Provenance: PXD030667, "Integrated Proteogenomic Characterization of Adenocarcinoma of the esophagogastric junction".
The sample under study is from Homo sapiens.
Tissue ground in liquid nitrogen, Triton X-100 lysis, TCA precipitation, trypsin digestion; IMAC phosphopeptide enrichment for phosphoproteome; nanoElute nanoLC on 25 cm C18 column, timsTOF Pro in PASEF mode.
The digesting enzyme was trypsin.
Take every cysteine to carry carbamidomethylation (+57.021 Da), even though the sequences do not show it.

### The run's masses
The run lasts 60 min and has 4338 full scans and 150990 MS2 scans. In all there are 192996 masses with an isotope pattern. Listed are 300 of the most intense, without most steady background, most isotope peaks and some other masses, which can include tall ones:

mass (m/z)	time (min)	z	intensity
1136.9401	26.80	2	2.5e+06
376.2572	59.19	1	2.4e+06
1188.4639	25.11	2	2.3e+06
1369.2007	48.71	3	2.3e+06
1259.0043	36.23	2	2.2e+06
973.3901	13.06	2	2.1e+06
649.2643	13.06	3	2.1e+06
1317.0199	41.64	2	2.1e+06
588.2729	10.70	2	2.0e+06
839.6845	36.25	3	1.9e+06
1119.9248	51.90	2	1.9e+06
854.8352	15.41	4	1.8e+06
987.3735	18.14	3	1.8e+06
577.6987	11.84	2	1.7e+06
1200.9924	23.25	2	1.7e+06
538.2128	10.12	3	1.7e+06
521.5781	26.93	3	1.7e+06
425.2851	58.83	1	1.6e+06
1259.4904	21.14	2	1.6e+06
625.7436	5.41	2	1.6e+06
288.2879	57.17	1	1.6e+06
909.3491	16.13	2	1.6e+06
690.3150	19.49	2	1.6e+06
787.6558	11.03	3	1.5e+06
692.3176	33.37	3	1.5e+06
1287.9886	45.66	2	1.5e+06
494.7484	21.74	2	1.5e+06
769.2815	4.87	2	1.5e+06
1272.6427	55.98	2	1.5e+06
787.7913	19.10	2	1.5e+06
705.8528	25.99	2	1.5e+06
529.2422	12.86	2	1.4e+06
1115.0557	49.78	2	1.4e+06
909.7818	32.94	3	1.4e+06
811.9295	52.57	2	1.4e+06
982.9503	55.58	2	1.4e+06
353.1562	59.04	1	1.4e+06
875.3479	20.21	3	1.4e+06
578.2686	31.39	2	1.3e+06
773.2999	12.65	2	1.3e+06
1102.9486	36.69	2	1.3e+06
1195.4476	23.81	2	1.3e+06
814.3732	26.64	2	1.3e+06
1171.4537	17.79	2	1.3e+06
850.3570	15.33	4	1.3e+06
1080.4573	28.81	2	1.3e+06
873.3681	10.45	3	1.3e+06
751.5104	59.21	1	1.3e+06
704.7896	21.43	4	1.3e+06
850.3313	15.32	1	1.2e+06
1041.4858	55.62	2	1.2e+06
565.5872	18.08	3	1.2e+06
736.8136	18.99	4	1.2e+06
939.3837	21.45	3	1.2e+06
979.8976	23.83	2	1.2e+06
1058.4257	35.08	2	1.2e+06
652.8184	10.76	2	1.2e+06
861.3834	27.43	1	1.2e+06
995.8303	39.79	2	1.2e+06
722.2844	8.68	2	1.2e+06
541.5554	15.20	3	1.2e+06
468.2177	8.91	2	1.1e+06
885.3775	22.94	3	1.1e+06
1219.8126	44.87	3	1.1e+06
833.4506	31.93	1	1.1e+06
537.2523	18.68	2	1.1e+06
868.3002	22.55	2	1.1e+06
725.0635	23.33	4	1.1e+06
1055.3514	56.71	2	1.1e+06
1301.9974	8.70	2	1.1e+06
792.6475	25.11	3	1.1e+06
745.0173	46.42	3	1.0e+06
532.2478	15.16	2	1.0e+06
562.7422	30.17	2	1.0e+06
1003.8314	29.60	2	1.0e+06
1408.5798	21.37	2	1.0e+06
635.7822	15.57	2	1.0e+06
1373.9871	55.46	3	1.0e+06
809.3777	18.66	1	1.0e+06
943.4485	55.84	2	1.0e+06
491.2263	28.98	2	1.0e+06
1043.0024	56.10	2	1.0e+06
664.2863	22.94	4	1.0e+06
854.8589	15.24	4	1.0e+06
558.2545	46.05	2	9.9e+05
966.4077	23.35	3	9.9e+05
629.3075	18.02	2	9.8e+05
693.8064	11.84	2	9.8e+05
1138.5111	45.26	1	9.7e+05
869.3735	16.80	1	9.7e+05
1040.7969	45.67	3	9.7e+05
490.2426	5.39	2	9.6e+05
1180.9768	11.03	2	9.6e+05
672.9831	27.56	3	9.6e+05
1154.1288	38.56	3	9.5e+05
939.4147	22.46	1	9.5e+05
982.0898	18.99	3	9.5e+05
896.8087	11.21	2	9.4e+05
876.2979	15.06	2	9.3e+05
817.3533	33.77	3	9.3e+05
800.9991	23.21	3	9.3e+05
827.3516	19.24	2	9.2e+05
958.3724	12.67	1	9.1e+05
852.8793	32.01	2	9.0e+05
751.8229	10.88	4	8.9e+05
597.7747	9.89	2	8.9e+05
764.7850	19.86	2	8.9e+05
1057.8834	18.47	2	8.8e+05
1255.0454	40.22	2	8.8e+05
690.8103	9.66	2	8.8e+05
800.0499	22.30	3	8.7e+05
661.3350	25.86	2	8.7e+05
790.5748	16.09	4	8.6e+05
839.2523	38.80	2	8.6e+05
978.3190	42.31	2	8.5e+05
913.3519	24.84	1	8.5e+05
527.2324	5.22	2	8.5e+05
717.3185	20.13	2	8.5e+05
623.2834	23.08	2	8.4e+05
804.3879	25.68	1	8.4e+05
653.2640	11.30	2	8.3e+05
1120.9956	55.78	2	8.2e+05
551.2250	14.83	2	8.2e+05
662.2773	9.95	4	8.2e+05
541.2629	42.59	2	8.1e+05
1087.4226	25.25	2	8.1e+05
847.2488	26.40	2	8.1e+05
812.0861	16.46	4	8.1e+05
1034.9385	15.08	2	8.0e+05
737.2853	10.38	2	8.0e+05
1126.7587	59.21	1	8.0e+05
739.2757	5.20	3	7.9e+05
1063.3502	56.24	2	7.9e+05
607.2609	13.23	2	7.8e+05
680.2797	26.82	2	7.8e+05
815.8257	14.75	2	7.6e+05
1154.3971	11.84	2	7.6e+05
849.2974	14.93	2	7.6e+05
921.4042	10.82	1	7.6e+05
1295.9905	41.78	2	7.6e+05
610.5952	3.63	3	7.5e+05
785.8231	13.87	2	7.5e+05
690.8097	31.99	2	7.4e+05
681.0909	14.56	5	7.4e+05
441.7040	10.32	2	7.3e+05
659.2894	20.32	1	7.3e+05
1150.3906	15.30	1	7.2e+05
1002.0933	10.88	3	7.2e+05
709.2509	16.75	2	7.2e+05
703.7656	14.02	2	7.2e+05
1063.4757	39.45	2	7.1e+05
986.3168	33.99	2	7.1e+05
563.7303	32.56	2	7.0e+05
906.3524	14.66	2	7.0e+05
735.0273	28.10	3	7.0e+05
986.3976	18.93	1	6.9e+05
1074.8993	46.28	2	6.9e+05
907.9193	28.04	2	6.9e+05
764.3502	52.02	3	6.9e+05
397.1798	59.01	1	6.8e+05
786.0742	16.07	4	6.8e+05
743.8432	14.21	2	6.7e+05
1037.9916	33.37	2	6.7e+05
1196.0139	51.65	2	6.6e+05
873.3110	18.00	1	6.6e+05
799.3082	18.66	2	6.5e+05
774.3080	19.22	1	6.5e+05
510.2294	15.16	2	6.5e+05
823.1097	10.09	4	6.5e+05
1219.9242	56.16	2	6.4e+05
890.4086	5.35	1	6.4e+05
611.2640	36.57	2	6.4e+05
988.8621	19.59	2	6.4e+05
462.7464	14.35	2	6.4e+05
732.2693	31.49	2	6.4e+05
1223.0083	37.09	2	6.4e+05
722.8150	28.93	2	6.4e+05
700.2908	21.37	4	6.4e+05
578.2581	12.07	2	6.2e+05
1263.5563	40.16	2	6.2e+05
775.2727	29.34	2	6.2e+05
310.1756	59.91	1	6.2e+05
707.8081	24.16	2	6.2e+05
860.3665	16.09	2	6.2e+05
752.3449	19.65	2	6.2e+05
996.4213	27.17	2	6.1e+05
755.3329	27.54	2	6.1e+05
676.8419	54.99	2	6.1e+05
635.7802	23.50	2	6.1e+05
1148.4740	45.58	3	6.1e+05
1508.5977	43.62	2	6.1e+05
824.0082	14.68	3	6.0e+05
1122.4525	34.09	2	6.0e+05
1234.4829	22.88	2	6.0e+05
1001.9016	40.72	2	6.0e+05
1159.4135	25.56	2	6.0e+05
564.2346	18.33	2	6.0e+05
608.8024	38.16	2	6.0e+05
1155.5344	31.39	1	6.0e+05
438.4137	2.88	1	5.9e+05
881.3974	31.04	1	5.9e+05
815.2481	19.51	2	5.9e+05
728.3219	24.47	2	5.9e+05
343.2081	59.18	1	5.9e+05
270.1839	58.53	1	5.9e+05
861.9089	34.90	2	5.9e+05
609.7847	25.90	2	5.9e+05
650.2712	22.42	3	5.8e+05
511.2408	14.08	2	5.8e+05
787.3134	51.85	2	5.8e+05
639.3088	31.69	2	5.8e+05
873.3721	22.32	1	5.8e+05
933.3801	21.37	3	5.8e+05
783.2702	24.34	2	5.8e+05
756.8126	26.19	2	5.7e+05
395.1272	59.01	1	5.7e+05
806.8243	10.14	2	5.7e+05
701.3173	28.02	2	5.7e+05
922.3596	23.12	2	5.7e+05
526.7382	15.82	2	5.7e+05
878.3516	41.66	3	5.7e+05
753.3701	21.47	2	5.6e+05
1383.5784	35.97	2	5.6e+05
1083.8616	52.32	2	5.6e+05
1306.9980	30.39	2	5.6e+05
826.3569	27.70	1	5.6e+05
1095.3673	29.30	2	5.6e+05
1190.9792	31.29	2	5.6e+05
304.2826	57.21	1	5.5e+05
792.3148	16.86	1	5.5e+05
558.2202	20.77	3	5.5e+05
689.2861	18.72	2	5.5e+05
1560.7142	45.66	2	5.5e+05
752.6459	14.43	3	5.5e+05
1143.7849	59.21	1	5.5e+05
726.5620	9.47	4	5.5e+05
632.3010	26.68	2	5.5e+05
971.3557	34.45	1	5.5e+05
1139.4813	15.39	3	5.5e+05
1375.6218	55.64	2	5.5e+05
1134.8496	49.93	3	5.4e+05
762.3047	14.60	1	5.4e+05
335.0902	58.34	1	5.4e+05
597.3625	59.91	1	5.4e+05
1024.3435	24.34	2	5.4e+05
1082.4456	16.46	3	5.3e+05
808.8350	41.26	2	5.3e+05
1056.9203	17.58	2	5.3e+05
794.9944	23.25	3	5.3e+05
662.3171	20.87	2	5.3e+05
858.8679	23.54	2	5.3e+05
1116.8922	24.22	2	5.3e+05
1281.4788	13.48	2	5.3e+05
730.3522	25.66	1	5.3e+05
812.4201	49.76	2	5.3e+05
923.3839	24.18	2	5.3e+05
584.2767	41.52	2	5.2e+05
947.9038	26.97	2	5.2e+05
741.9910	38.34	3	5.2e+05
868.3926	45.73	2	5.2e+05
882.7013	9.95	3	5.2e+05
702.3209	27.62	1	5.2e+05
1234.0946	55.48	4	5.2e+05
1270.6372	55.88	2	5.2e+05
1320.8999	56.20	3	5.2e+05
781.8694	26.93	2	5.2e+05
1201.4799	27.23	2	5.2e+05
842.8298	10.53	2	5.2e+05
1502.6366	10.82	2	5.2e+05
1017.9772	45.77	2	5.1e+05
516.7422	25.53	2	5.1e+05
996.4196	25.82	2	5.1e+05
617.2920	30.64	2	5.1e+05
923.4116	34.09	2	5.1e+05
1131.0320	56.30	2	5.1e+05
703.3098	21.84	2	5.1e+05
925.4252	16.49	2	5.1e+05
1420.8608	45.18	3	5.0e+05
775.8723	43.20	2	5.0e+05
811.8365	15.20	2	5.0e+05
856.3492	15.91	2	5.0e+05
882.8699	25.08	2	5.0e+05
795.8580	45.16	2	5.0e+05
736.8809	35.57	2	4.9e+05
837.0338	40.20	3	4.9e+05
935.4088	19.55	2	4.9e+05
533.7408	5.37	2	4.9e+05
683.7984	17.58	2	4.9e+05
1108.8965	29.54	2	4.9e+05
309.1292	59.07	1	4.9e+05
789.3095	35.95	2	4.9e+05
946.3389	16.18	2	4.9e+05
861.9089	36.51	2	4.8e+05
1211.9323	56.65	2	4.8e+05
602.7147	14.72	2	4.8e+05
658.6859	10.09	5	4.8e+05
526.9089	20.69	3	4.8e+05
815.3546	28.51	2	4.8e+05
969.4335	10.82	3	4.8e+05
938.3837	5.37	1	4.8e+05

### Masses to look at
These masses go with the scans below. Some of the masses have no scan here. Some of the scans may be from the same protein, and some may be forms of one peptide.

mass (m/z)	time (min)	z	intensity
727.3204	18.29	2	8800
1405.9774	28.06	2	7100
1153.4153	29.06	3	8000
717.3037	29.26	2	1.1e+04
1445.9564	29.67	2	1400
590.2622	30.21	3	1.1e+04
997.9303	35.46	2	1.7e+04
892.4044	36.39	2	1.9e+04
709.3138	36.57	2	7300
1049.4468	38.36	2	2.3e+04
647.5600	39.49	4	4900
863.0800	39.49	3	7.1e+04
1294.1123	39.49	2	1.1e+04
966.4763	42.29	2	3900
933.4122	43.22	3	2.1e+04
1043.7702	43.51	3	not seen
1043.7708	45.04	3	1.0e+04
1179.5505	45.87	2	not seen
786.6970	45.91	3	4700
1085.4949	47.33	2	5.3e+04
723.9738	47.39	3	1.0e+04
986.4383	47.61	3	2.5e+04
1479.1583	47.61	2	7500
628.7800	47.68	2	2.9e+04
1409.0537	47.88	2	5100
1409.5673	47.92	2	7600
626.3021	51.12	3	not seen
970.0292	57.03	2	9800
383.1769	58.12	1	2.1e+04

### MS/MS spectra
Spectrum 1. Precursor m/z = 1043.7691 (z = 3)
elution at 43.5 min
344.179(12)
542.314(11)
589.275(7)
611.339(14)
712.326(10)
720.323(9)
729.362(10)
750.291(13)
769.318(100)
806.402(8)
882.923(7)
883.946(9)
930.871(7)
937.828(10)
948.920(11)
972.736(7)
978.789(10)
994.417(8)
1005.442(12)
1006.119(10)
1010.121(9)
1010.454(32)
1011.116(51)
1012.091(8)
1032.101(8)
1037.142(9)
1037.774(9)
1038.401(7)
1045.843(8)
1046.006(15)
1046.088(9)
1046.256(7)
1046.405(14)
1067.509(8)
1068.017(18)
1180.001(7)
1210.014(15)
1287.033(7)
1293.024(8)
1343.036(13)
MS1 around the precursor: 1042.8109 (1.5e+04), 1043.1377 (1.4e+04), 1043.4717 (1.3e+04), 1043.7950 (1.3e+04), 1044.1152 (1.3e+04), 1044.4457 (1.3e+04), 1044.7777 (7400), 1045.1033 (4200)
Labelled peaks:
* 769.318 = y13²⁺
* 1011.116 = precursor-H3PO4³⁺
* 1046.405 = y9-NH3
* 1037.774 = precursor-H2O³⁺
* 720.323 = y13-H3PO4²⁺
* 1287.033 = y23²⁺
Candidate: (-17.03)-QEASTGQSPEDHASLAPPLS(+79.97)PDHSS(+79.97)LEAK (confidence 0.25); alternatively (-17.03)-QEASTGQSPEDHASLAPPLS(+79.97)PDHS(+79.97)SLEAK (confidence 0.20); alternatively (-17.03)-QEASTGQSPEDHASLAPPLSPDHS(+79.97)S(+79.97)LEAK (confidence 0.10)
From: Nestin (NES, P48681), if the peptide is right

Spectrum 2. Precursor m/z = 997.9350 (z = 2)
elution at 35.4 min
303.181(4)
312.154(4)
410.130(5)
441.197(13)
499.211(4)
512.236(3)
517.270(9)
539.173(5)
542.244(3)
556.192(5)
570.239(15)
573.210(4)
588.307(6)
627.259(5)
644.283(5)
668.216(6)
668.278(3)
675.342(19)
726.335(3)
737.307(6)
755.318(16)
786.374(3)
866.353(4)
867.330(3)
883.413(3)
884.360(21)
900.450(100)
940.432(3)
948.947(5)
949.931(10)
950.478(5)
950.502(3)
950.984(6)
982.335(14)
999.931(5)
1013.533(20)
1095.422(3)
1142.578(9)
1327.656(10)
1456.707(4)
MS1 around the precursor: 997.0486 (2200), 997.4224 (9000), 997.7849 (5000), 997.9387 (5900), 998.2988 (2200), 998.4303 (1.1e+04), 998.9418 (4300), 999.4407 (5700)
Labelled peaks:
* 900.450 = y8
* 884.360 = b8-H3PO4
* 1013.533 = y9
* 675.342 = y6
* 755.318 = b7-H3PO4
* 570.239 = b5-H3PO4
* 982.335 = b8
* 441.197 = b4-H3PO4
* 1327.656 = y12
* 517.270 = y4
* 1142.578 = y10
* 668.216 = b5
* 588.307 = y5
* 948.947 = precursor-H3PO4²⁺
* 410.130 = b3
* 627.259 = b6-H3PO4
* 539.173 = b4
* 312.154 = b3-H3PO4
* 1456.707 = y13
* 499.211 = PQSAD internal
* 786.374 = y7-NH3
* 1095.422 = b9
Candidate: S(+79.97)LEEEGQELPQSADVQR (confidence 0.99)
From: Nestin (NES, P48681)

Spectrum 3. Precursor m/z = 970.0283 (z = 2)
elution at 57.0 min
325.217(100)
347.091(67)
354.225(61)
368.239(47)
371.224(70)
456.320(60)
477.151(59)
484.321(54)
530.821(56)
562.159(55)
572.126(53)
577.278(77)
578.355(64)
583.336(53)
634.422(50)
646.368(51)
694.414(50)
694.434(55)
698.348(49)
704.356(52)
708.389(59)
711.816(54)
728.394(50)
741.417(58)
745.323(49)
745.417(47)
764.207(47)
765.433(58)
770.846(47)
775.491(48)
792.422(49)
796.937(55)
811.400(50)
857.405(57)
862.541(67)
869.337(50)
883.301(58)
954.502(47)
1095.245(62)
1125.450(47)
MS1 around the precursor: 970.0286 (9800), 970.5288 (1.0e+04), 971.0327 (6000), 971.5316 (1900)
Labelled peaks:
* 371.224 = b4
* 862.541 = b9-H3PO4
* 456.320 = a5
* 484.321 = b5
* 694.414 = y7
Candidate: LGSLLPVLS(+79.97)PTSLPSPLPA (confidence 0.60)
From: Nestin (NES, P48681), if the peptide is right

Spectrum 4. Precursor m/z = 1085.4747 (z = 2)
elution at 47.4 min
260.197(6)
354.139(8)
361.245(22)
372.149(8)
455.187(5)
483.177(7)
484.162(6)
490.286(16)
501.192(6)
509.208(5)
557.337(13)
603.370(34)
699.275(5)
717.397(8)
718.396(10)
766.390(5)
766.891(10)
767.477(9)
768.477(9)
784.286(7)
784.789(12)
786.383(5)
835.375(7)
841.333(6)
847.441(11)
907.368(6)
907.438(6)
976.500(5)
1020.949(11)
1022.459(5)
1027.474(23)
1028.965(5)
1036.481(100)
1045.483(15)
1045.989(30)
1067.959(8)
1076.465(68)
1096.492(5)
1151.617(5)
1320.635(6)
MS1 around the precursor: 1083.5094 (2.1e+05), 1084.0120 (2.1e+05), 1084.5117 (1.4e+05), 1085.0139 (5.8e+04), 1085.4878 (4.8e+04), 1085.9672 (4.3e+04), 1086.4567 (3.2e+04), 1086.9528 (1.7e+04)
Labelled peaks:
* 1036.481 = precursor-H3PO4²⁺
* 1076.465 = precursor-H2O²⁺
* 603.370 = y5
* 361.245 = y3
* 490.286 = y4
* 784.789 = b12²⁺ iso1
* 847.441 = y7
* 1020.949 = y16²⁺
* 718.396 = y6
* 372.149 = b3
* 354.139 = b3-H2O
* 784.286 = b12²⁺
* 483.177 = b4-H2O
* 835.375 = y13²⁺
* 484.162 = b4-NH3
* 501.192 = b4
* 260.197 = y2
* 1096.492 = b9-H3PO4
* 786.383 = y13-H3PO4²⁺
Candidate: ENQECPRS(+79.97)LEEDLETLK (confidence 0.99)
From: Nestin (NES, P48681)

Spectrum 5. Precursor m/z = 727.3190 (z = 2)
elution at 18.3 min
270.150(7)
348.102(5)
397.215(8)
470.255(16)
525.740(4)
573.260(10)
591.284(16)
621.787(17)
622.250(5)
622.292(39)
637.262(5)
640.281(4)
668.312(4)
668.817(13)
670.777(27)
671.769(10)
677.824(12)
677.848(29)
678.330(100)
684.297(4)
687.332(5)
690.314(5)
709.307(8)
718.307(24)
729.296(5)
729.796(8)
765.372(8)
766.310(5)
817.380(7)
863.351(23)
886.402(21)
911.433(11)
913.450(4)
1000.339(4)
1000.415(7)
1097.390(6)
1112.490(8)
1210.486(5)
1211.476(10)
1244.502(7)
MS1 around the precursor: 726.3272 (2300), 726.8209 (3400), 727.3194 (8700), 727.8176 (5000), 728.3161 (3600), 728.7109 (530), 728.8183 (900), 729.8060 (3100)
Labelled peaks:
* 678.330 = precursor-H3PO4²⁺
* 670.777 = y12²⁺
* 718.307 = precursor-H2O²⁺
* 863.351 = y7
* 886.402 = b9-H3PO4
* 621.787 = y12-H3PO4²⁺
* 591.284 = b6
* 470.255 = y4
* 573.260 = y11-H3PO4²⁺
* 397.215 = b4
* 765.372 = y7-H3PO4
* 1112.490 = b11-H3PO4
* 1000.415 = y8
* 817.380 = b8
* 766.310 = y6
* 622.250 = y11²⁺
* 1210.486 = b11
* 637.262 = y5
* 668.312 = y6-H3PO4
Candidate: IPGEGHPES(+79.97)PEPK (confidence 0.99)
From: Nestin (NES, P48681)

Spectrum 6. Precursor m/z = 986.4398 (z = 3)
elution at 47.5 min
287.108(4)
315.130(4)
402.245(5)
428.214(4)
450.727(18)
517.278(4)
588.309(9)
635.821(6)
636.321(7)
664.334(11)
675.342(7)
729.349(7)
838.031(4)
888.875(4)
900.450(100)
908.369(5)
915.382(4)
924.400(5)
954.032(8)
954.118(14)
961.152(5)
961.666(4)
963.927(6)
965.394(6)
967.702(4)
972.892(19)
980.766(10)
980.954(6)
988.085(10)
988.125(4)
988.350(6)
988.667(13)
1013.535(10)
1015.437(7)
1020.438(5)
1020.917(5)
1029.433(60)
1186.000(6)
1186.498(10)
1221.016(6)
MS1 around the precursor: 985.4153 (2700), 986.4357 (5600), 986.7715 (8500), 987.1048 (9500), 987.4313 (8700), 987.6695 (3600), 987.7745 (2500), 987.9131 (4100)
Labelled peaks:
* 900.450 = y8
* 1029.433 = b17²⁺
* 972.892 = b16²⁺
* 450.727 = y8²⁺
* 664.334 = y12²⁺
* 1013.535 = y9
* 980.766 = precursor-NH3³⁺
* 588.309 = y5
* 636.321 = y11²⁺ iso1
* 675.342 = y6
* 1221.016 = b21²⁺
* 635.821 = y11²⁺
* 908.369 = b15²⁺
* 1020.438 = b17-H2O²⁺
* 402.245 = y3
* 1020.917 = b17-NH3²⁺
* 428.214 = GQEL internal
* 315.130 = EGQ internal
* 517.278 = y4
Candidate: GEY(+79.97)QESLRSLEEEGQELPQSADVQR (confidence 0.35); alternatively GEYQESLRS(+79.97)LEEEGQELPQSADVQR (confidence 0.25); alternatively GEYQES(+79.97)LRSLEEEGQELPQSADVQR (confidence 0.25)
From: Nestin (NES, P48681)

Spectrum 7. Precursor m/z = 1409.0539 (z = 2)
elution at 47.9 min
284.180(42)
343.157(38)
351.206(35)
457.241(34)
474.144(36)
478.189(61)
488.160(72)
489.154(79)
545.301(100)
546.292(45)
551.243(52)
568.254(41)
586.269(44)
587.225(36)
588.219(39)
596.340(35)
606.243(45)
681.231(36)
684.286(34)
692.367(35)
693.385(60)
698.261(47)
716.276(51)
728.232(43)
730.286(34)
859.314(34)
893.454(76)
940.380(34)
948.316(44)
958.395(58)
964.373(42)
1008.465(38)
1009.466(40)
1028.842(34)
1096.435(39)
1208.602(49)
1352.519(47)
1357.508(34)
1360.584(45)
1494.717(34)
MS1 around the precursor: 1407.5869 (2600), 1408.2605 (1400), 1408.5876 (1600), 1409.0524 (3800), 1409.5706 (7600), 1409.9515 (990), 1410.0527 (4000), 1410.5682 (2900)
Labelled peaks:
* 545.301 = y5
* 893.454 = y8
* 488.160 = ENED internal
* 958.395 = b8
* 716.276 = b6
* 1208.602 = y11
* 698.261 = b6-H2O
* 1009.466 = y9 iso1
* 343.157 = b3
* 1008.465 = y9
* 587.225 = b5
* 692.367 = y6
* 940.380 = b8-H2O
Candidate: VENEDEELSS(+79.97)S(+79.97)TESIDNSFSSPVR (confidence 0.30); alternatively VENEDEELS(+79.97)S(+79.97)STESIDNSFSSPVR (confidence 0.15); alternatively VENEDEELS(+79.97)SS(+79.97)TESIDNSFSSPVR (confidence 0.15); alternatively VENEDEELSS(+79.97)ST(+79.97)ESIDNSFSSPVR (confidence 0.10)
From: Phosphatidylinositol 4-kinase beta (PI4KB, Q9UBF8), if the peptide is right

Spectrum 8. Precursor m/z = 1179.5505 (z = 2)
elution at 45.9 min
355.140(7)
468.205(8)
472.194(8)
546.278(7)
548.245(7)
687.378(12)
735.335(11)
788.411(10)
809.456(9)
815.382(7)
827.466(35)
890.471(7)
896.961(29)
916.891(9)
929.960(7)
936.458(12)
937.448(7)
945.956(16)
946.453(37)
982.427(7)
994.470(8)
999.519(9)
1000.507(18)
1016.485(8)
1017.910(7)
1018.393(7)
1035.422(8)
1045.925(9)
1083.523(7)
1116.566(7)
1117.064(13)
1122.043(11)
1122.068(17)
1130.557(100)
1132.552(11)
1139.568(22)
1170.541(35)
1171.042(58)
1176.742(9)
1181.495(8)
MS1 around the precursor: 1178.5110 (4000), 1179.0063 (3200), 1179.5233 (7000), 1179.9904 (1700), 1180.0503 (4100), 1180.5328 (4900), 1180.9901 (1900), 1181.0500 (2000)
Labelled peaks:
* 1130.557 = precursor-H3PO4²⁺
* 1171.042 = precursor-NH3²⁺
* 827.466 = y7
* 1170.541 = precursor-H2O²⁺
* 936.458 = b8-H3PO4
* 999.519 = y9
* 809.456 = y7-H2O
* 1016.485 = b18-H3PO4²⁺
* 815.382 = y14-H2O²⁺
Candidate: ENQEPLRS(+79.97)PEVGDEEALRPL (confidence 0.60)
From: Nestin (NES, P48681), if the peptide is right

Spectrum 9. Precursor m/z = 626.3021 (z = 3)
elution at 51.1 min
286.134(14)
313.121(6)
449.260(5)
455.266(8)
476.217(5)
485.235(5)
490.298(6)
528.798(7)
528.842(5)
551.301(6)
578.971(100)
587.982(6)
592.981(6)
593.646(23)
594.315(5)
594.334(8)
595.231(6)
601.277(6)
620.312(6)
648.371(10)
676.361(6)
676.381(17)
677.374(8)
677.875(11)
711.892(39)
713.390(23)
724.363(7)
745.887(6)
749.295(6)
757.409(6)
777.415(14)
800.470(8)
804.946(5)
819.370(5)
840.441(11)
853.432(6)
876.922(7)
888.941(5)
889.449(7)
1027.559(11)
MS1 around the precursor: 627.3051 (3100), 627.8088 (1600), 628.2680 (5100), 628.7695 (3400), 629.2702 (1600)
Labelled peaks:
* 711.892 = y14²⁺
* 593.646 = precursor-H3PO4³⁺
* 676.381 = y13²⁺
* 777.415 = y7
* 1027.559 = y9
* 620.312 = precursor-H2O³⁺
* 804.946 = y15²⁺
Candidate: TS(+79.97)WAGAPVHLGQGQFLK (confidence 0.45); alternatively T(+79.97)SWAGAPVHLGQGQFLK (confidence 0.45)
From: Nestin (NES, P48681)

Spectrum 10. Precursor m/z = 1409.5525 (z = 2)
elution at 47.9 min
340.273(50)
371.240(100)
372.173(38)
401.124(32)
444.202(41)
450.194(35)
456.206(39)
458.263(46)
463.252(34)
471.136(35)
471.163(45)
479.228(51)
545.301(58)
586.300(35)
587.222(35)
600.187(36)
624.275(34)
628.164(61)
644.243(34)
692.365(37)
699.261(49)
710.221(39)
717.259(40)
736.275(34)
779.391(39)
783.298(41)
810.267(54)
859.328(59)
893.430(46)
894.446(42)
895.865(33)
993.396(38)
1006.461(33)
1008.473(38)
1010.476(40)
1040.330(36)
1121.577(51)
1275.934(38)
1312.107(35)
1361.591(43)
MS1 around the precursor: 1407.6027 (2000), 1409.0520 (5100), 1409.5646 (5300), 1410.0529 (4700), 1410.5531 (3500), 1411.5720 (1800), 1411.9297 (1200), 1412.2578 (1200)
Labelled peaks:
* 371.240 = y3
* 545.301 = y5
* 1121.577 = y10
* 893.430 = y8
* 458.263 = y4
* 779.391 = y7
* 372.173 = EEL internal
* 1008.473 = y9
* 692.365 = y6
* 587.222 = b5
Candidate: VENEDEELSSS(+79.97)TES(+79.97)IDNSFSSPVR isolated at M+1 (confidence 0.15); alternatively VENEDEELS(+79.97)SSTES(+79.97)IDNSFSSPVR isolated at M+1 (confidence 0.15); alternatively VENEDEELSS(+79.97)STES(+79.97)IDNSFSSPVR isolated at M+1 (confidence 0.15); alternatively VENEDEELSSST(+79.97)ES(+79.97)IDNSFSSPVR isolated at M+1 (confidence 0.10)
From: Phosphatidylinositol 4-kinase beta (PI4KB, Q9UBF8), if the peptide is right

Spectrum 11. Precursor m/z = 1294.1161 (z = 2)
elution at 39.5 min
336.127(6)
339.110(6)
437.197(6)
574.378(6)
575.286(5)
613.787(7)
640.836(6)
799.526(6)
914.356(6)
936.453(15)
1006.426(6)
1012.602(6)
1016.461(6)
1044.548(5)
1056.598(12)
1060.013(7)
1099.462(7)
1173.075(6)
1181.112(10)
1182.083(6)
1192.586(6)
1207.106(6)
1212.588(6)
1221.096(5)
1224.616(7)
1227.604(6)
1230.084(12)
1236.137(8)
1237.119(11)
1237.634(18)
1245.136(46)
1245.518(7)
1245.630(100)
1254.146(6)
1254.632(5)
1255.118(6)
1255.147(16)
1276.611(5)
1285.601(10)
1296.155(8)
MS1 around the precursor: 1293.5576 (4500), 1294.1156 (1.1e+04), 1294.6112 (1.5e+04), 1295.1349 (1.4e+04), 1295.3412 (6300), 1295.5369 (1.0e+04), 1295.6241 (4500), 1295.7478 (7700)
Labelled peaks:
* 1245.630 = precursor-H3PO4²⁺ iso1
* 1245.136 = precursor-H3PO4²⁺
* 936.453 = b8-H3PO4
* 1056.598 = y9
* 1285.601 = precursor-NH3²⁺
* 1221.096 = y21-NH3²⁺
Candidate: ENQEPLRS(+79.97)PEVGDEEALRPLTK (confidence 0.60)
From: Nestin (NES, P48681), if the peptide is right

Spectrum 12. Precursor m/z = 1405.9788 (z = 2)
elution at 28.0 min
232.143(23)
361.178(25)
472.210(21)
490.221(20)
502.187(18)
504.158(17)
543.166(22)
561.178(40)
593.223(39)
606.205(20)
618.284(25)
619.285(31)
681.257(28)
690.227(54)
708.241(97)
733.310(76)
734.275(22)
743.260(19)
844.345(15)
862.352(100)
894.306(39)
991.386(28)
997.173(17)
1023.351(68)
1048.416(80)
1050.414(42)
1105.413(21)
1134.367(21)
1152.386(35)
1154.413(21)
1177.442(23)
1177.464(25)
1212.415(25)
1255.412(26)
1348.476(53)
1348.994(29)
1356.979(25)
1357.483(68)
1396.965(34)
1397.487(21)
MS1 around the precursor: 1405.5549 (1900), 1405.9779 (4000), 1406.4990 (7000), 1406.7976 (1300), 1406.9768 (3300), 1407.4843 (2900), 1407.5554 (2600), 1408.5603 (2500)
Labelled peaks:
* 862.352 = y7
* 708.241 = b7
* 1048.416 = y9
* 733.310 = y6
* 1023.351 = b10
* 1357.483 = precursor-H3PO4²⁺ iso1
* 690.227 = b7-H2O
* 1348.476 = y24²⁺
* 561.178 = b6
* 894.306 = b9
* 1152.386 = b11
* 1396.965 = precursor-H2O²⁺
* 991.386 = y8
* 1255.412 = y22²⁺
* 1177.464 = y10
* 618.284 = y5
* 1356.979 = precursor-H3PO4²⁺
* 361.178 = y3
* 232.143 = y2
* 543.166 = b6-H2O
* 1134.367 = b11-H2O
* 1397.487 = precursor-NH3²⁺
* 472.210 = y4-H2O
* 1105.413 = y20-H3PO4²⁺
* 1154.413 = y20²⁺
* 490.221 = y4
* 504.158 = b5
* 844.345 = y7-H2O
Candidate: DGESDGFADEEES(+79.97)GEEGEEDQEEGR (confidence 0.99)
From: Nestin (NES, P48681)

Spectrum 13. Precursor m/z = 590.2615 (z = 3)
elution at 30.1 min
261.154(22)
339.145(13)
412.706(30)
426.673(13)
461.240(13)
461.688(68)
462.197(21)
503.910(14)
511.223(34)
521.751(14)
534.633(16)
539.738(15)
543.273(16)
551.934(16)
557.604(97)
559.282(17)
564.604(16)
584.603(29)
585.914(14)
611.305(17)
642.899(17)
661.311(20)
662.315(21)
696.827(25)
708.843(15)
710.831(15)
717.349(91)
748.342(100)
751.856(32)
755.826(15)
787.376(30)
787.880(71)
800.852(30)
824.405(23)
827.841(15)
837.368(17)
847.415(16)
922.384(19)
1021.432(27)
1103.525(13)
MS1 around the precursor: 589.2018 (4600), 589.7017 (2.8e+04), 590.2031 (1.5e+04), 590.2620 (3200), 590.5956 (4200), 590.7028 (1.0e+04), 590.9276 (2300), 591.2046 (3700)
Labelled peaks:
* 748.342 = y7
* 557.604 = precursor-H3PO4³⁺
* 717.349 = y13²⁺
* 461.688 = b8²⁺
* 511.223 = b9²⁺
* 751.856 = y14-H3PO4²⁺
* 800.852 = y14²⁺
* 787.376 = y15-H3PO4²⁺
* 412.706 = b8-H3PO4²⁺
* 584.603 = precursor-NH3³⁺
* 1021.432 = b9
* 824.405 = b8-H3PO4
* 261.154 = y2
* 661.311 = y6
* 922.384 = b8
* 611.305 = y11²⁺
* 847.415 = y8
* 827.841 = y15-NH3²⁺
* 708.843 = y13-NH3²⁺
* 461.240 = y4
Candidate: PAS(+79.97)PDRFAVSAEAENK (confidence 0.90)
From: Protein KHNYN (KHNYN, O15037)

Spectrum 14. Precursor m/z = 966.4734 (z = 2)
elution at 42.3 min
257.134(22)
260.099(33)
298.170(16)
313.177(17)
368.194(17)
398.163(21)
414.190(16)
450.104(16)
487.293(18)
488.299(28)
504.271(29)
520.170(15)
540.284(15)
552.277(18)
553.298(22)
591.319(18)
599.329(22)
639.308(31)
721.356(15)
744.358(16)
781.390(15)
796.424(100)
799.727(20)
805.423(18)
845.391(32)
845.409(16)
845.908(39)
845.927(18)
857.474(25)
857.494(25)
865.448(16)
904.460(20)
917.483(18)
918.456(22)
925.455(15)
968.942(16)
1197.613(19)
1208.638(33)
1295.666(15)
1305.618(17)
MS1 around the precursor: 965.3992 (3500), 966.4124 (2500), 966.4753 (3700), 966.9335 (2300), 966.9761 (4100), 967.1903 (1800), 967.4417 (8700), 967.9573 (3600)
Labelled peaks:
* 796.424 = y16-H3PO4²⁺
* 553.298 = PSLSPA internal
* 487.293 = y4
* 917.483 = precursor-H3PO4²⁺
* 1305.618 = y12
* 845.409 = y16²⁺
* 744.358 = y14-H2O²⁺
* 925.455 = y8
Candidate: ELPSLSPAPDTGLS(+79.97)PSKR (confidence 0.55)
From: Phosphatidylinositol 4-kinase beta (PI4KB, Q9UBF8), if the peptide is right

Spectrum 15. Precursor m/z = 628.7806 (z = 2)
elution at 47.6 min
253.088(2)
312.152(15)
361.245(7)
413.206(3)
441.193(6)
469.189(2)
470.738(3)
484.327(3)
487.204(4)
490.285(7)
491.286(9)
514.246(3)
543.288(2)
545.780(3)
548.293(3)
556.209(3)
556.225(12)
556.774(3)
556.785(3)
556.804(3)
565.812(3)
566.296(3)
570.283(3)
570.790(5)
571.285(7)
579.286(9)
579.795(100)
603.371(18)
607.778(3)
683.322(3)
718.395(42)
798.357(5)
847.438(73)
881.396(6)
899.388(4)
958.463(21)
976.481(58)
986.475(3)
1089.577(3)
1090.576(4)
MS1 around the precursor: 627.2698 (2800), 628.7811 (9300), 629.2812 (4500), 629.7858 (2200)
Against scan 4, this peptide measures about 913.39 Da lighter. Recurring here: scan 4's y3, y4, y5, y6 and y7.
Labelled peaks:
* 579.795 = precursor-H3PO4²⁺
* 847.438 = y7
* 976.481 = y8
* 718.395 = y6
* 958.463 = y8-H2O
* 603.371 = y5
* 312.152 = b3-H3PO4
* 556.225 = b5-H3PO4
* 361.245 = y3
* 490.285 = y4
* 441.193 = b4-H3PO4
* 798.357 = b7-H3PO4
* 487.204 = LEED internal
* 899.388 = b8-H3PO4
Candidate: S(+79.97)LEEDLETLK (confidence 0.99)
From: Nestin (NES, P48681)

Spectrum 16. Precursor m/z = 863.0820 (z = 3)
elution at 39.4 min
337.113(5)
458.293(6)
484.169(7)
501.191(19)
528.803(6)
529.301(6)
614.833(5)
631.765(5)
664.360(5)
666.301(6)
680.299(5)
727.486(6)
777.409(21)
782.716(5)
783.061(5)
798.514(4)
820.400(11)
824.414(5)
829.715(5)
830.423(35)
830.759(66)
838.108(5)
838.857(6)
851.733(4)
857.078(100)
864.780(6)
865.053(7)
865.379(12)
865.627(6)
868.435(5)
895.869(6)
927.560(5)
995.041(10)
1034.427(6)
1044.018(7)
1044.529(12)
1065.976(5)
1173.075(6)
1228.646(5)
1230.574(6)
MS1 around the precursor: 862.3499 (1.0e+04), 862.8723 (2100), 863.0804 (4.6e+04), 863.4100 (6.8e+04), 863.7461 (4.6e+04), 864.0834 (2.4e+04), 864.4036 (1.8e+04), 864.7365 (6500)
Labelled peaks:
* 857.078 = precursor-H2O³⁺
* 830.759 = precursor-H3PO4³⁺ iso1
* 830.423 = precursor-H3PO4³⁺
* 777.409 = y14²⁺
* 501.191 = b4
* 1044.529 = y18²⁺ iso1
* 995.041 = y18-H3PO4²⁺
* 1044.018 = y18²⁺
* 484.169 = b4-NH3
* 1034.427 = b8
* 529.301 = y9²⁺ iso1
* 458.293 = y4
* 727.486 = y6
* 528.803 = y9²⁺
* 927.560 = y8
* 614.833 = y11²⁺
* 664.360 = y12²⁺
* 1228.646 = y11
* 680.299 = b11²⁺
* 798.514 = y7
Candidate: ENQEPLRS(+79.97)PEVGDEEALRPLTK (confidence 0.90)
From: Nestin (NES, P48681)

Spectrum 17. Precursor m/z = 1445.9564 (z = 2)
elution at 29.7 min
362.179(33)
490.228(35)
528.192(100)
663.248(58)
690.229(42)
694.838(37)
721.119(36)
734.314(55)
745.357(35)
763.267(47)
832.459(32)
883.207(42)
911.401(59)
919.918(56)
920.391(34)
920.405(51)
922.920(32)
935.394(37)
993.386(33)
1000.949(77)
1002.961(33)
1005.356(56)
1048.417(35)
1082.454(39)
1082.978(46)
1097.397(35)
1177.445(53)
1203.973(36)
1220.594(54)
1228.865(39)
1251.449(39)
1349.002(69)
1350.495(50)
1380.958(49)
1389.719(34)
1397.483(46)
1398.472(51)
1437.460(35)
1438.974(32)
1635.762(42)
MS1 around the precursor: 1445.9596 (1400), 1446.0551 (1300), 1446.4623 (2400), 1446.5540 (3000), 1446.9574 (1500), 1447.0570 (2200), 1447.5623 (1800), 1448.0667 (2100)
Relative to scan 12, this peptide measures about 79.96 Da heavier. The peaks in common include scan 12's y4, y9 and y10.
Labelled peaks:
* 1005.356 = b10-H3PO4
* 1177.445 = y10
* 690.229 = b7-H3PO4
* 1437.460 = precursor-NH3²⁺
* 490.228 = y4
* 1048.417 = y9
Candidate: DGES(+79.97)DGFADEEES(+79.97)GEEGEEDQEEGR (confidence 0.60)
From: Nestin (NES, P48681), if the peptide is right

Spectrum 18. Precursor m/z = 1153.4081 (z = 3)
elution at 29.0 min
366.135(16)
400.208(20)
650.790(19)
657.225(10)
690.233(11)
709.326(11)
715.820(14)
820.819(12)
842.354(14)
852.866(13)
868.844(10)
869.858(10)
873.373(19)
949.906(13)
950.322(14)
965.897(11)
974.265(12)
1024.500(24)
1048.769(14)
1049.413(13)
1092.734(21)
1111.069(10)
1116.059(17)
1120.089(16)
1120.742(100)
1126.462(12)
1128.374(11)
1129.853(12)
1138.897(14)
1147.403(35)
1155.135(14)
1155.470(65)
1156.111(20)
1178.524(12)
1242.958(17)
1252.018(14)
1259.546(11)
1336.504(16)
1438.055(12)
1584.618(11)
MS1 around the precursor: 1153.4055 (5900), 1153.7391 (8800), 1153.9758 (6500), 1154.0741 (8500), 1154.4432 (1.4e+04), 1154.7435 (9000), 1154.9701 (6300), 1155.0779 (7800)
Labelled peaks:
* 1120.742 = precursor-H3PO4³⁺
* 1147.403 = precursor-H2O³⁺
* 400.208 = y8²⁺
* 650.790 = y12²⁺
* 1242.958 = y22²⁺
* 1049.413 = y19²⁺
* 1438.055 = y26²⁺
* 974.265 = b9
* 690.233 = b7-H3PO4
* 965.897 = y18²⁺
Candidate: DGES(+79.97)DGFADEEES(+79.97)GEEGEEDQEEGREPGAGR (confidence 0.60)
From: Nestin (NES, P48681), if the peptide is right

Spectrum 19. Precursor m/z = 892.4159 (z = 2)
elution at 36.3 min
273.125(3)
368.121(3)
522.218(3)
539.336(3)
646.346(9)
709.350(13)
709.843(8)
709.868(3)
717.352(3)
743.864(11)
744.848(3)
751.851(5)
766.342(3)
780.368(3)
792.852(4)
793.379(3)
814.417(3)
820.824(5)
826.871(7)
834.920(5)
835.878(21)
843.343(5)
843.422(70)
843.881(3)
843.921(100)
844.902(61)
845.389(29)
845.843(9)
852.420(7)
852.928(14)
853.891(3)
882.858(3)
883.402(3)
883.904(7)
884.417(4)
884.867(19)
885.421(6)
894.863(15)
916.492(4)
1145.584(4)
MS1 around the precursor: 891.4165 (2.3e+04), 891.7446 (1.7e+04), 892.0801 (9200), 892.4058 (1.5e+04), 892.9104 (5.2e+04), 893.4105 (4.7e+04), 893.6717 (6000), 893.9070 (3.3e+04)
Labelled peaks:
* 843.921 = precursor-H3PO4²⁺ iso1
* 843.422 = precursor-H3PO4²⁺
* 646.346 = y5
* 883.904 = precursor-NH3²⁺
* 883.402 = precursor-H2O²⁺
* 539.336 = b5-H3PO4
* 766.342 = b6
Candidate: SLRS(+79.97)LEEQDQETLR (confidence 0.30); alternatively S(+79.97)LRSLEEQDQETLR (confidence 0.30)
From: Nestin (NES, P48681), if the peptide is right

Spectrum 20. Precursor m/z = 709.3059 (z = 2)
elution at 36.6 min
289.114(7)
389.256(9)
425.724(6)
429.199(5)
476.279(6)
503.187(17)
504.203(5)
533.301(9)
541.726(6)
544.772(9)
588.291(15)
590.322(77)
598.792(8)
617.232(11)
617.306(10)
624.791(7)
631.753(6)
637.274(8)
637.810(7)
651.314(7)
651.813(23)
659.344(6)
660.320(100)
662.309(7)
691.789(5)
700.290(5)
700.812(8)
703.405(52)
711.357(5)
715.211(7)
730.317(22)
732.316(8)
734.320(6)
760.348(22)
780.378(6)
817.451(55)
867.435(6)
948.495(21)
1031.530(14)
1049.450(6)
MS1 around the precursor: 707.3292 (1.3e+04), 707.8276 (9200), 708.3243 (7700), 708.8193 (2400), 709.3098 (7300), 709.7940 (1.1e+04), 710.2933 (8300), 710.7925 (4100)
Labelled peaks:
* 660.320 = precursor-H3PO4²⁺
* 590.322 = y6
* 817.451 = y8
* 703.405 = y7
* 730.317 = b8-H3PO4
* 948.495 = y9
* 503.187 = b6-H3PO4
* 588.291 = y12-H3PO4²⁺
* 1031.530 = y10-H3PO4
* 617.232 = b7-H3PO4
* 544.772 = y11-H3PO4²⁺
* 389.256 = y3
* 533.301 = y5
* 637.274 = y12²⁺
* 289.114 = b4
* 715.211 = b7
* 476.279 = y4
Candidate: SGSGT(+79.97)MNLGGSLTR (confidence 0.90); alternatively SGS(+79.97)GTMNLGGSLTR (confidence 0.05)
From: F-actin-capping protein subunit beta (CAPZB, P47756)

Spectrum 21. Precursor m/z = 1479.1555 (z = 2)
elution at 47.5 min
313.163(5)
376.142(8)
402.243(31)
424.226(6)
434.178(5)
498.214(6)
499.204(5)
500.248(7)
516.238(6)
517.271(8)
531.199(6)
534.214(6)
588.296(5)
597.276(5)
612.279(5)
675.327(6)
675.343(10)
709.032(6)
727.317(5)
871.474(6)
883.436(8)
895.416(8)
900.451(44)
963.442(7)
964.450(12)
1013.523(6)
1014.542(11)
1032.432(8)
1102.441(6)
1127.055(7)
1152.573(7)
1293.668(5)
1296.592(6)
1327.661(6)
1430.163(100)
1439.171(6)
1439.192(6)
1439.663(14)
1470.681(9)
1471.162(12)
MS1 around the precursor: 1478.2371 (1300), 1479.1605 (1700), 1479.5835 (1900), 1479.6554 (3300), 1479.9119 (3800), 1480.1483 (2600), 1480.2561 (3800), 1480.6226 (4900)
Compared with scan 2, the neutral mass is about 962.44 Da heavier. The peaks in common include scan 2's y4, y6, y8, y9 and y12.
Labelled peaks:
* 1430.163 = precursor-H3PO4²⁺
* 900.451 = y8
* 402.243 = y3
* 1439.663 = y13-NH3
* 675.343 = y6
* 517.271 = y4
* 883.436 = y8-NH3
* 500.248 = y4-NH3
* 963.442 = b8
* 1127.055 = y20-H3PO4²⁺
* 1013.523 = y9
* 1327.661 = y12
Candidate: GEYQESLRS(+79.97)LEEEGQELPQSADVQR (confidence 0.75); alternatively GEYQES(+79.97)LRSLEEEGQELPQSADVQR (confidence 0.15)
From: Nestin (NES, P48681)

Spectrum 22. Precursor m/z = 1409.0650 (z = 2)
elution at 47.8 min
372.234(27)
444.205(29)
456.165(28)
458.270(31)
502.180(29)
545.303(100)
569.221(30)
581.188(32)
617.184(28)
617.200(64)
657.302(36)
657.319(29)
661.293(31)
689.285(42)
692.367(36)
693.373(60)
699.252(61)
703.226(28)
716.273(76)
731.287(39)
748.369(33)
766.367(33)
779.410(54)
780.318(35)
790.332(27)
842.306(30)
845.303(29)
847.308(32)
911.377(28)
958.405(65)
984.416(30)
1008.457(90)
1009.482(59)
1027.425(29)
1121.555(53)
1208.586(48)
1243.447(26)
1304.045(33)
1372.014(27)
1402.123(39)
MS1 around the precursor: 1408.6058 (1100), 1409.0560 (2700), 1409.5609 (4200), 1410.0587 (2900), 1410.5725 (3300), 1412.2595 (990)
Labelled peaks:
* 545.303 = y5
* 1008.457 = y9
* 716.273 = b6
* 958.405 = b8
* 699.252 = b6-NH3
* 779.410 = y7
* 1121.555 = y10
* 1208.586 = y11
* 692.367 = y6
* 458.270 = y4
* 569.221 = b5-H2O
* 845.303 = b7
* 1027.425 = b9-H3PO4
Candidate: VENEDEELS(+79.97)SS(+79.97)TESIDNSFSSPVR (confidence 0.25); alternatively VENEDEELSS(+79.97)S(+79.97)TESIDNSFSSPVR (confidence 0.20); alternatively VENEDEELS(+79.97)S(+79.97)STESIDNSFSSPVR (confidence 0.20); alternatively VENEDEELS(+79.97)SST(+79.97)ESIDNSFSSPVR (confidence 0.10)
From: Phosphatidylinositol 4-kinase beta (PI4KB, Q9UBF8), if the peptide is right

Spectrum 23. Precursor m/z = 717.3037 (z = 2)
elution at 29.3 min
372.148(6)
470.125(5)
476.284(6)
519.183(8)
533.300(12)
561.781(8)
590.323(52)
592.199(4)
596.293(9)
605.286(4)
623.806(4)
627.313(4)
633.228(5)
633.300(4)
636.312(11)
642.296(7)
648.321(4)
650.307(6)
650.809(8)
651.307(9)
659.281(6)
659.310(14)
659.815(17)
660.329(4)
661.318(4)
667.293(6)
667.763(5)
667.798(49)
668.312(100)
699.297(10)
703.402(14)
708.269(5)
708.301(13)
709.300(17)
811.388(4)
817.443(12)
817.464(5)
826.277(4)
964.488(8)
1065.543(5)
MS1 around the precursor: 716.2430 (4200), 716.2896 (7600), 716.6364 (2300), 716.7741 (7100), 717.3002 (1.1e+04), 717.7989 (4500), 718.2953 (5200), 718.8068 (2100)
Compared with scan 20, this peptide measures about 16.00 Da heavier. The peaks in common include scan 20's y4, y5, y6, y7 and y8. Shifted by that mass: scan 20's y9 to 964.488.
Labelled peaks:
* 668.312 = precursor-H3PO4²⁺
* 590.323 = y6
* 703.402 = y7
* 708.301 = precursor-H2O²⁺
* 817.443 = y8
* 533.300 = y5
* 596.293 = y12-H3PO4²⁺
* 561.781 = y11²⁺
* 964.488 = y9
* 519.183 = b6-H3PO4
* 372.148 = b5-H3PO4
* 476.284 = y4
* 1065.543 = y10
* 633.228 = b7-H3PO4
* 470.125 = b5
* 826.277 = b8-H2O
Candidate: SGS(+79.97)GTM(+15.99)NLGGSLTR (confidence 0.80); alternatively S(+79.97)GSGTM(+15.99)NLGGSLTR (confidence 0.15)
From: F-actin-capping protein subunit beta (CAPZB, P47756)

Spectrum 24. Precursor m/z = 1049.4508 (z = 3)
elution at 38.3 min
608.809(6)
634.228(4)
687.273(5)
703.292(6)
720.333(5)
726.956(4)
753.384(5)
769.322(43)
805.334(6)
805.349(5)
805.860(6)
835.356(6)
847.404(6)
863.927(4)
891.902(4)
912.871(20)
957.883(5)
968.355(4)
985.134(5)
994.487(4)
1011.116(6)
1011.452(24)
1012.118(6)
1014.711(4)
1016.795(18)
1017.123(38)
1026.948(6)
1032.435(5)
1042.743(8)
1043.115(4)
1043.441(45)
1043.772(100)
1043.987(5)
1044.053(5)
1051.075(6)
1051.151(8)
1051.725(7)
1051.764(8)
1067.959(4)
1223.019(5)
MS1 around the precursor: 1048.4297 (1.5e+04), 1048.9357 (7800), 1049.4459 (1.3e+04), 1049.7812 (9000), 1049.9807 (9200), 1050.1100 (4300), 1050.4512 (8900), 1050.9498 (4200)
Labelled peaks:
* 1043.772 = precursor-NH3³⁺
* 1043.441 = precursor-H2O³⁺
* 769.322 = y13²⁺
* 1017.123 = precursor-H3PO4³⁺ iso1
* 1016.795 = precursor-H3PO4³⁺
* 720.333 = y13-H3PO4²⁺
* 805.349 = b16²⁺
* 1223.019 = y22²⁺
* 753.384 = y7-H3PO4
* 687.273 = PPLS(+79.97)PD internal
Candidate: QEASTGQSPEDHASLAPPLS(+79.97)PDHS(+79.97)SLEAK (confidence 0.30); alternatively QEASTGQSPEDHASLAPPLS(+79.97)PDHSS(+79.97)LEAK (confidence 0.25)
From: Nestin (NES, P48681), if the peptide is right

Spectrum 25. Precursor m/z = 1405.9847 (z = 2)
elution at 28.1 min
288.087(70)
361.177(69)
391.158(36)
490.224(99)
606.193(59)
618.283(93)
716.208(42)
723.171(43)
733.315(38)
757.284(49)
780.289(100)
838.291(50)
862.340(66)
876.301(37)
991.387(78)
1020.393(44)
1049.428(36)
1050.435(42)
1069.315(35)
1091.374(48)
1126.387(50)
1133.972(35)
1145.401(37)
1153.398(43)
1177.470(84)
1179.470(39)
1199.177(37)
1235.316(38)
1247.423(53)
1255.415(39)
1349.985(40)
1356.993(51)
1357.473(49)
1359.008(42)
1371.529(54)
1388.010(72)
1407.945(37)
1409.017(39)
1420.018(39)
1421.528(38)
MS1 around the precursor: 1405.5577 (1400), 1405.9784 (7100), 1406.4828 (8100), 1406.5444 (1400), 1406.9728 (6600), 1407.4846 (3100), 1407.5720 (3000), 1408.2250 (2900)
Same precursor as scan 12 and at about the same time. The peaks in common include that scan's y3, y4, y5, y6, y7, y8, y10 and y22²⁺.
Labelled peaks:
* 490.224 = y4
* 618.283 = y5
* 1177.470 = y10
* 991.387 = y8
* 361.177 = y3
* 862.340 = y7
* 1356.993 = precursor-H3PO4²⁺
* 1255.415 = y22²⁺
* 733.315 = y6
* 876.301 = b9-H2O
* 1145.401 = y20-H2O²⁺
* 391.158 = DGFA internal
Candidate: DGESDGFADEEES(+79.97)GEEGEEDQEEGR (confidence 0.55); alternatively DGES(+79.97)DGFADEEESGEEGEEDQEEGR (confidence 0.35)
From: Nestin (NES, P48681)

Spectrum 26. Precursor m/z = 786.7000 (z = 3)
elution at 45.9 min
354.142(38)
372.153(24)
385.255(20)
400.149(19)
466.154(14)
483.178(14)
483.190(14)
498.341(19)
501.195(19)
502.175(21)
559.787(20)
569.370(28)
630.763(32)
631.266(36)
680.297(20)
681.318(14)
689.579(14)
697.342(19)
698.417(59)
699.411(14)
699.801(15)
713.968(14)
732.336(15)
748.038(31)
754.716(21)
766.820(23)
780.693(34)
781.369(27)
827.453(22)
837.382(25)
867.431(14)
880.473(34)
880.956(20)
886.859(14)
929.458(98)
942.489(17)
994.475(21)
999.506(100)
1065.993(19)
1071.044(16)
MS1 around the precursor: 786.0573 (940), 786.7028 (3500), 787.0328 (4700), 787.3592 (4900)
Against scan 16, this peptide measures about 229.15 Da lighter. Recurring here: scan 16's b4 and b11²⁺. Shifted by that mass, divided by the ion's charge: that scan's y6 to 498.341 (y4 here), y7 to 569.370 (y5 here), y8 to 698.417 (y6 here), y11 to 999.506 (y9 here), y18²⁺ to 929.458 (y16²⁺ here).
Labelled peaks:
* 999.506 = y9
* 929.458 = y16²⁺
* 698.417 = y6
* 354.142 = b3-H2O
* 631.266 = b10²⁺ iso1
* 780.693 = precursor-H2O³⁺
* 880.473 = y16-H3PO4²⁺
* 630.763 = b10²⁺
* 569.370 = y5
* 372.153 = b3
* 827.453 = y7
* 680.297 = b11²⁺
* 385.255 = y3
* 501.195 = b4
* 697.342 = y13-H3PO4²⁺
* 498.341 = y4
* 942.489 = y8
* 699.801 = b12-H2O²⁺
* 483.178 = b4-H2O
* 867.431 = b7
* 886.859 = b15-NH3²⁺
Candidate: ENQEPLRS(+79.97)PEVGDEEALRPL (confidence 0.99)
From: Nestin (NES, P48681)

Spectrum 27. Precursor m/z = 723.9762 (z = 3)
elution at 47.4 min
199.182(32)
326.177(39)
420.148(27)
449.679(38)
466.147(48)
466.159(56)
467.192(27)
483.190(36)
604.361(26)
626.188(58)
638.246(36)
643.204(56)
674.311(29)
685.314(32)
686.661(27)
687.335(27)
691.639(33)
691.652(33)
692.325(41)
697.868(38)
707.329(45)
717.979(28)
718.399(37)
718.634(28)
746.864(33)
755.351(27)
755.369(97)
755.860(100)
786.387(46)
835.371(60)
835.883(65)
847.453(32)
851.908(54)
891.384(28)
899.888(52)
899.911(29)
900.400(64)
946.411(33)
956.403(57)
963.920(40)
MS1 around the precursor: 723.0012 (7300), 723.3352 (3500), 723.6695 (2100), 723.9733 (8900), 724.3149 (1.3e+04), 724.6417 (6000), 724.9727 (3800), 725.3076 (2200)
Same neutral mass as scan 4, at another charge and at about the same time. Shared peaks include that scan's y6, y7 and y13²⁺.
Labelled peaks:
* 755.369 = y12²⁺
* 835.371 = y13²⁺
* 643.204 = b5-H2O
* 786.387 = y13-H3PO4²⁺
* 963.920 = y15²⁺
* 718.399 = y6
* 483.190 = b4-H2O
* 746.864 = y12-NH3²⁺
* 847.453 = y7
* 899.911 = y14²⁺
* 891.384 = y14-NH3²⁺
* 717.979 = precursor-H2O³⁺
Candidate: ENQECPRS(+79.97)LEEDLETLK (confidence 0.90)
From: Nestin (NES, P48681)

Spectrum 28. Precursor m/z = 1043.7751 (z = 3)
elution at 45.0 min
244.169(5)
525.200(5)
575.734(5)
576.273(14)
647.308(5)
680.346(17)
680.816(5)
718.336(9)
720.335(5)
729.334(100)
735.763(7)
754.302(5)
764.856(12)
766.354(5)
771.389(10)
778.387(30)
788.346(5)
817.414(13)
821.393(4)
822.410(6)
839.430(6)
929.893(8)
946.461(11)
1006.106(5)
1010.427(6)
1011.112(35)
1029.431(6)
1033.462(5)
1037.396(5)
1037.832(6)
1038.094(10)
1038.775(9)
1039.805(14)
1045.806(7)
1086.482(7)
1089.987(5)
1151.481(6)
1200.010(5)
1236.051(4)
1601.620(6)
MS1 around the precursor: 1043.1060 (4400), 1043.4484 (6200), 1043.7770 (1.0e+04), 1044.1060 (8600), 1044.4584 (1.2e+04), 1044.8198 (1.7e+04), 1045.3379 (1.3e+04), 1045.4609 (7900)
Labelled peaks:
* 729.334 = y13²⁺
* 1011.112 = precursor-H3PO4³⁺
* 680.346 = y13-H3PO4²⁺
* 764.856 = y14²⁺
* 1038.094 = precursor-NH3³⁺
* 771.389 = y7
* 735.763 = b14-H2O²⁺
* 1601.620 = b15
* 575.734 = y10²⁺
* 680.816 = y12²⁺
* 720.335 = y13-H2O²⁺
* 754.302 = b8-H3PO4
* 821.393 = y15²⁺
Candidate: (-17.03)-QEASTGQS(+79.97)PEDHASLAPPLS(+79.97)PDHSSLEAK (confidence 0.50); alternatively (-17.03)-QEAS(+79.97)TGQSPEDHASLAPPLS(+79.97)PDHSSLEAK (confidence 0.15); alternatively (-17.03)-QEAST(+79.97)GQSPEDHASLAPPLS(+79.97)PDHSSLEAK (confidence 0.05); alternatively (-17.03)-QEASTGQSPEDHAS(+79.97)LAPPLS(+79.97)PDHSSLEAK (confidence 0.05)
From: Nestin (NES, P48681), if the peptide is right

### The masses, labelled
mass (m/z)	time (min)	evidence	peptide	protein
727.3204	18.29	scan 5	IPGEGHPES(+79.97)PEPK	NES
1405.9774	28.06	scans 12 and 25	DGESDGFADEEES(+79.97)GEEGEEDQEEGR	NES
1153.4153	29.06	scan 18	DGES(+79.97)DGFADEEES(+79.97)GEEGEEDQEEGREPGAGR (uncertain)	NES, if the peptide is right
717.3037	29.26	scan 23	SGS(+79.97)GTM(+15.99)NLGGSLTR (site uncertain)	CAPZB
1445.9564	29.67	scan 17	DGES(+79.97)DGFADEEES(+79.97)GEEGEEDQEEGR (uncertain)	NES, if the peptide is right
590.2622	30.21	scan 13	PAS(+79.97)PDRFAVSAEAENK	KHNYN
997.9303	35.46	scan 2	S(+79.97)LEEEGQELPQSADVQR	NES
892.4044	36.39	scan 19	SLRS(+79.97)LEEQDQETLR (only a guess)	NES, if the peptide is right
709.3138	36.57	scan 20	SGSGT(+79.97)MNLGGSLTR (site uncertain)	CAPZB
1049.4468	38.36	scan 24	QEASTGQSPEDHASLAPPLS(+79.97)PDHS(+79.97)SLEAK (only a guess)	NES, if the peptide is right
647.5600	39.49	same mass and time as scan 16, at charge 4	ENQEPLRS(+79.97)PEVGDEEALRPLTK	NES
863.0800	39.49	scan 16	ENQEPLRS(+79.97)PEVGDEEALRPLTK	NES
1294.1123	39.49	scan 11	ENQEPLRS(+79.97)PEVGDEEALRPLTK (uncertain)	NES, if the peptide is right
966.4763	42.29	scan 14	ELPSLSPAPDTGLS(+79.97)PSKR (uncertain)	PI4KB, if the peptide is right
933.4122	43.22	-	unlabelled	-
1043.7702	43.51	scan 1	(-17.03)-QEASTGQSPEDHASLAPPLS(+79.97)PDHSS(+79.97)LEAK (only a guess)	NES, if the peptide is right
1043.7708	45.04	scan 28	(-17.03)-QEASTGQS(+79.97)PEDHASLAPPLS(+79.97)PDHSSLEAK (only a guess)	NES, if the peptide is right
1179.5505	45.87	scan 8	ENQEPLRS(+79.97)PEVGDEEALRPL (uncertain)	NES, if the peptide is right
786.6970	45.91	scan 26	ENQEPLRS(+79.97)PEVGDEEALRPL	NES
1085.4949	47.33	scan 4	ENQECPRS(+79.97)LEEDLETLK	NES
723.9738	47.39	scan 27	ENQECPRS(+79.97)LEEDLETLK	NES
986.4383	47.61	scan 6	GEY(+79.97)QESLRSLEEEGQELPQSADVQR (site uncertain)	NES
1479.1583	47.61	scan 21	GEYQESLRS(+79.97)LEEEGQELPQSADVQR (site uncertain)	NES
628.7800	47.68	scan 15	S(+79.97)LEEDLETLK	NES
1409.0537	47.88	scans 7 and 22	VENEDEELSS(+79.97)S(+79.97)TESIDNSFSSPVR (only a guess)	PI4KB, if the peptide is right
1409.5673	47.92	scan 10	VENEDEELSSS(+79.97)TES(+79.97)IDNSFSSPVR isolated at M+1 (only a guess)	PI4KB, if the peptide is right
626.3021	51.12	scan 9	TS(+79.97)WAGAPVHLGQGQFLK (site uncertain)	NES
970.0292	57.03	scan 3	LGSLLPVLS(+79.97)PTSLPSPLPA (uncertain)	NES, if the peptide is right
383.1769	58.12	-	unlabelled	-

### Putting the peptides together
- Scans 2, 4, 5, 6, 9, 12, 15, 16, 21, 25, 26 and 27: 9 peptides of Nestin (NES, P48681). These scans cover residues 571-587, 673-694, 926-950, 1008-1020, 1406-1430 and 1589-1605 of its 1621 residues. Scans 1, 3, 8, 11, 17, 18, 19, 24 and 28 may belong here too.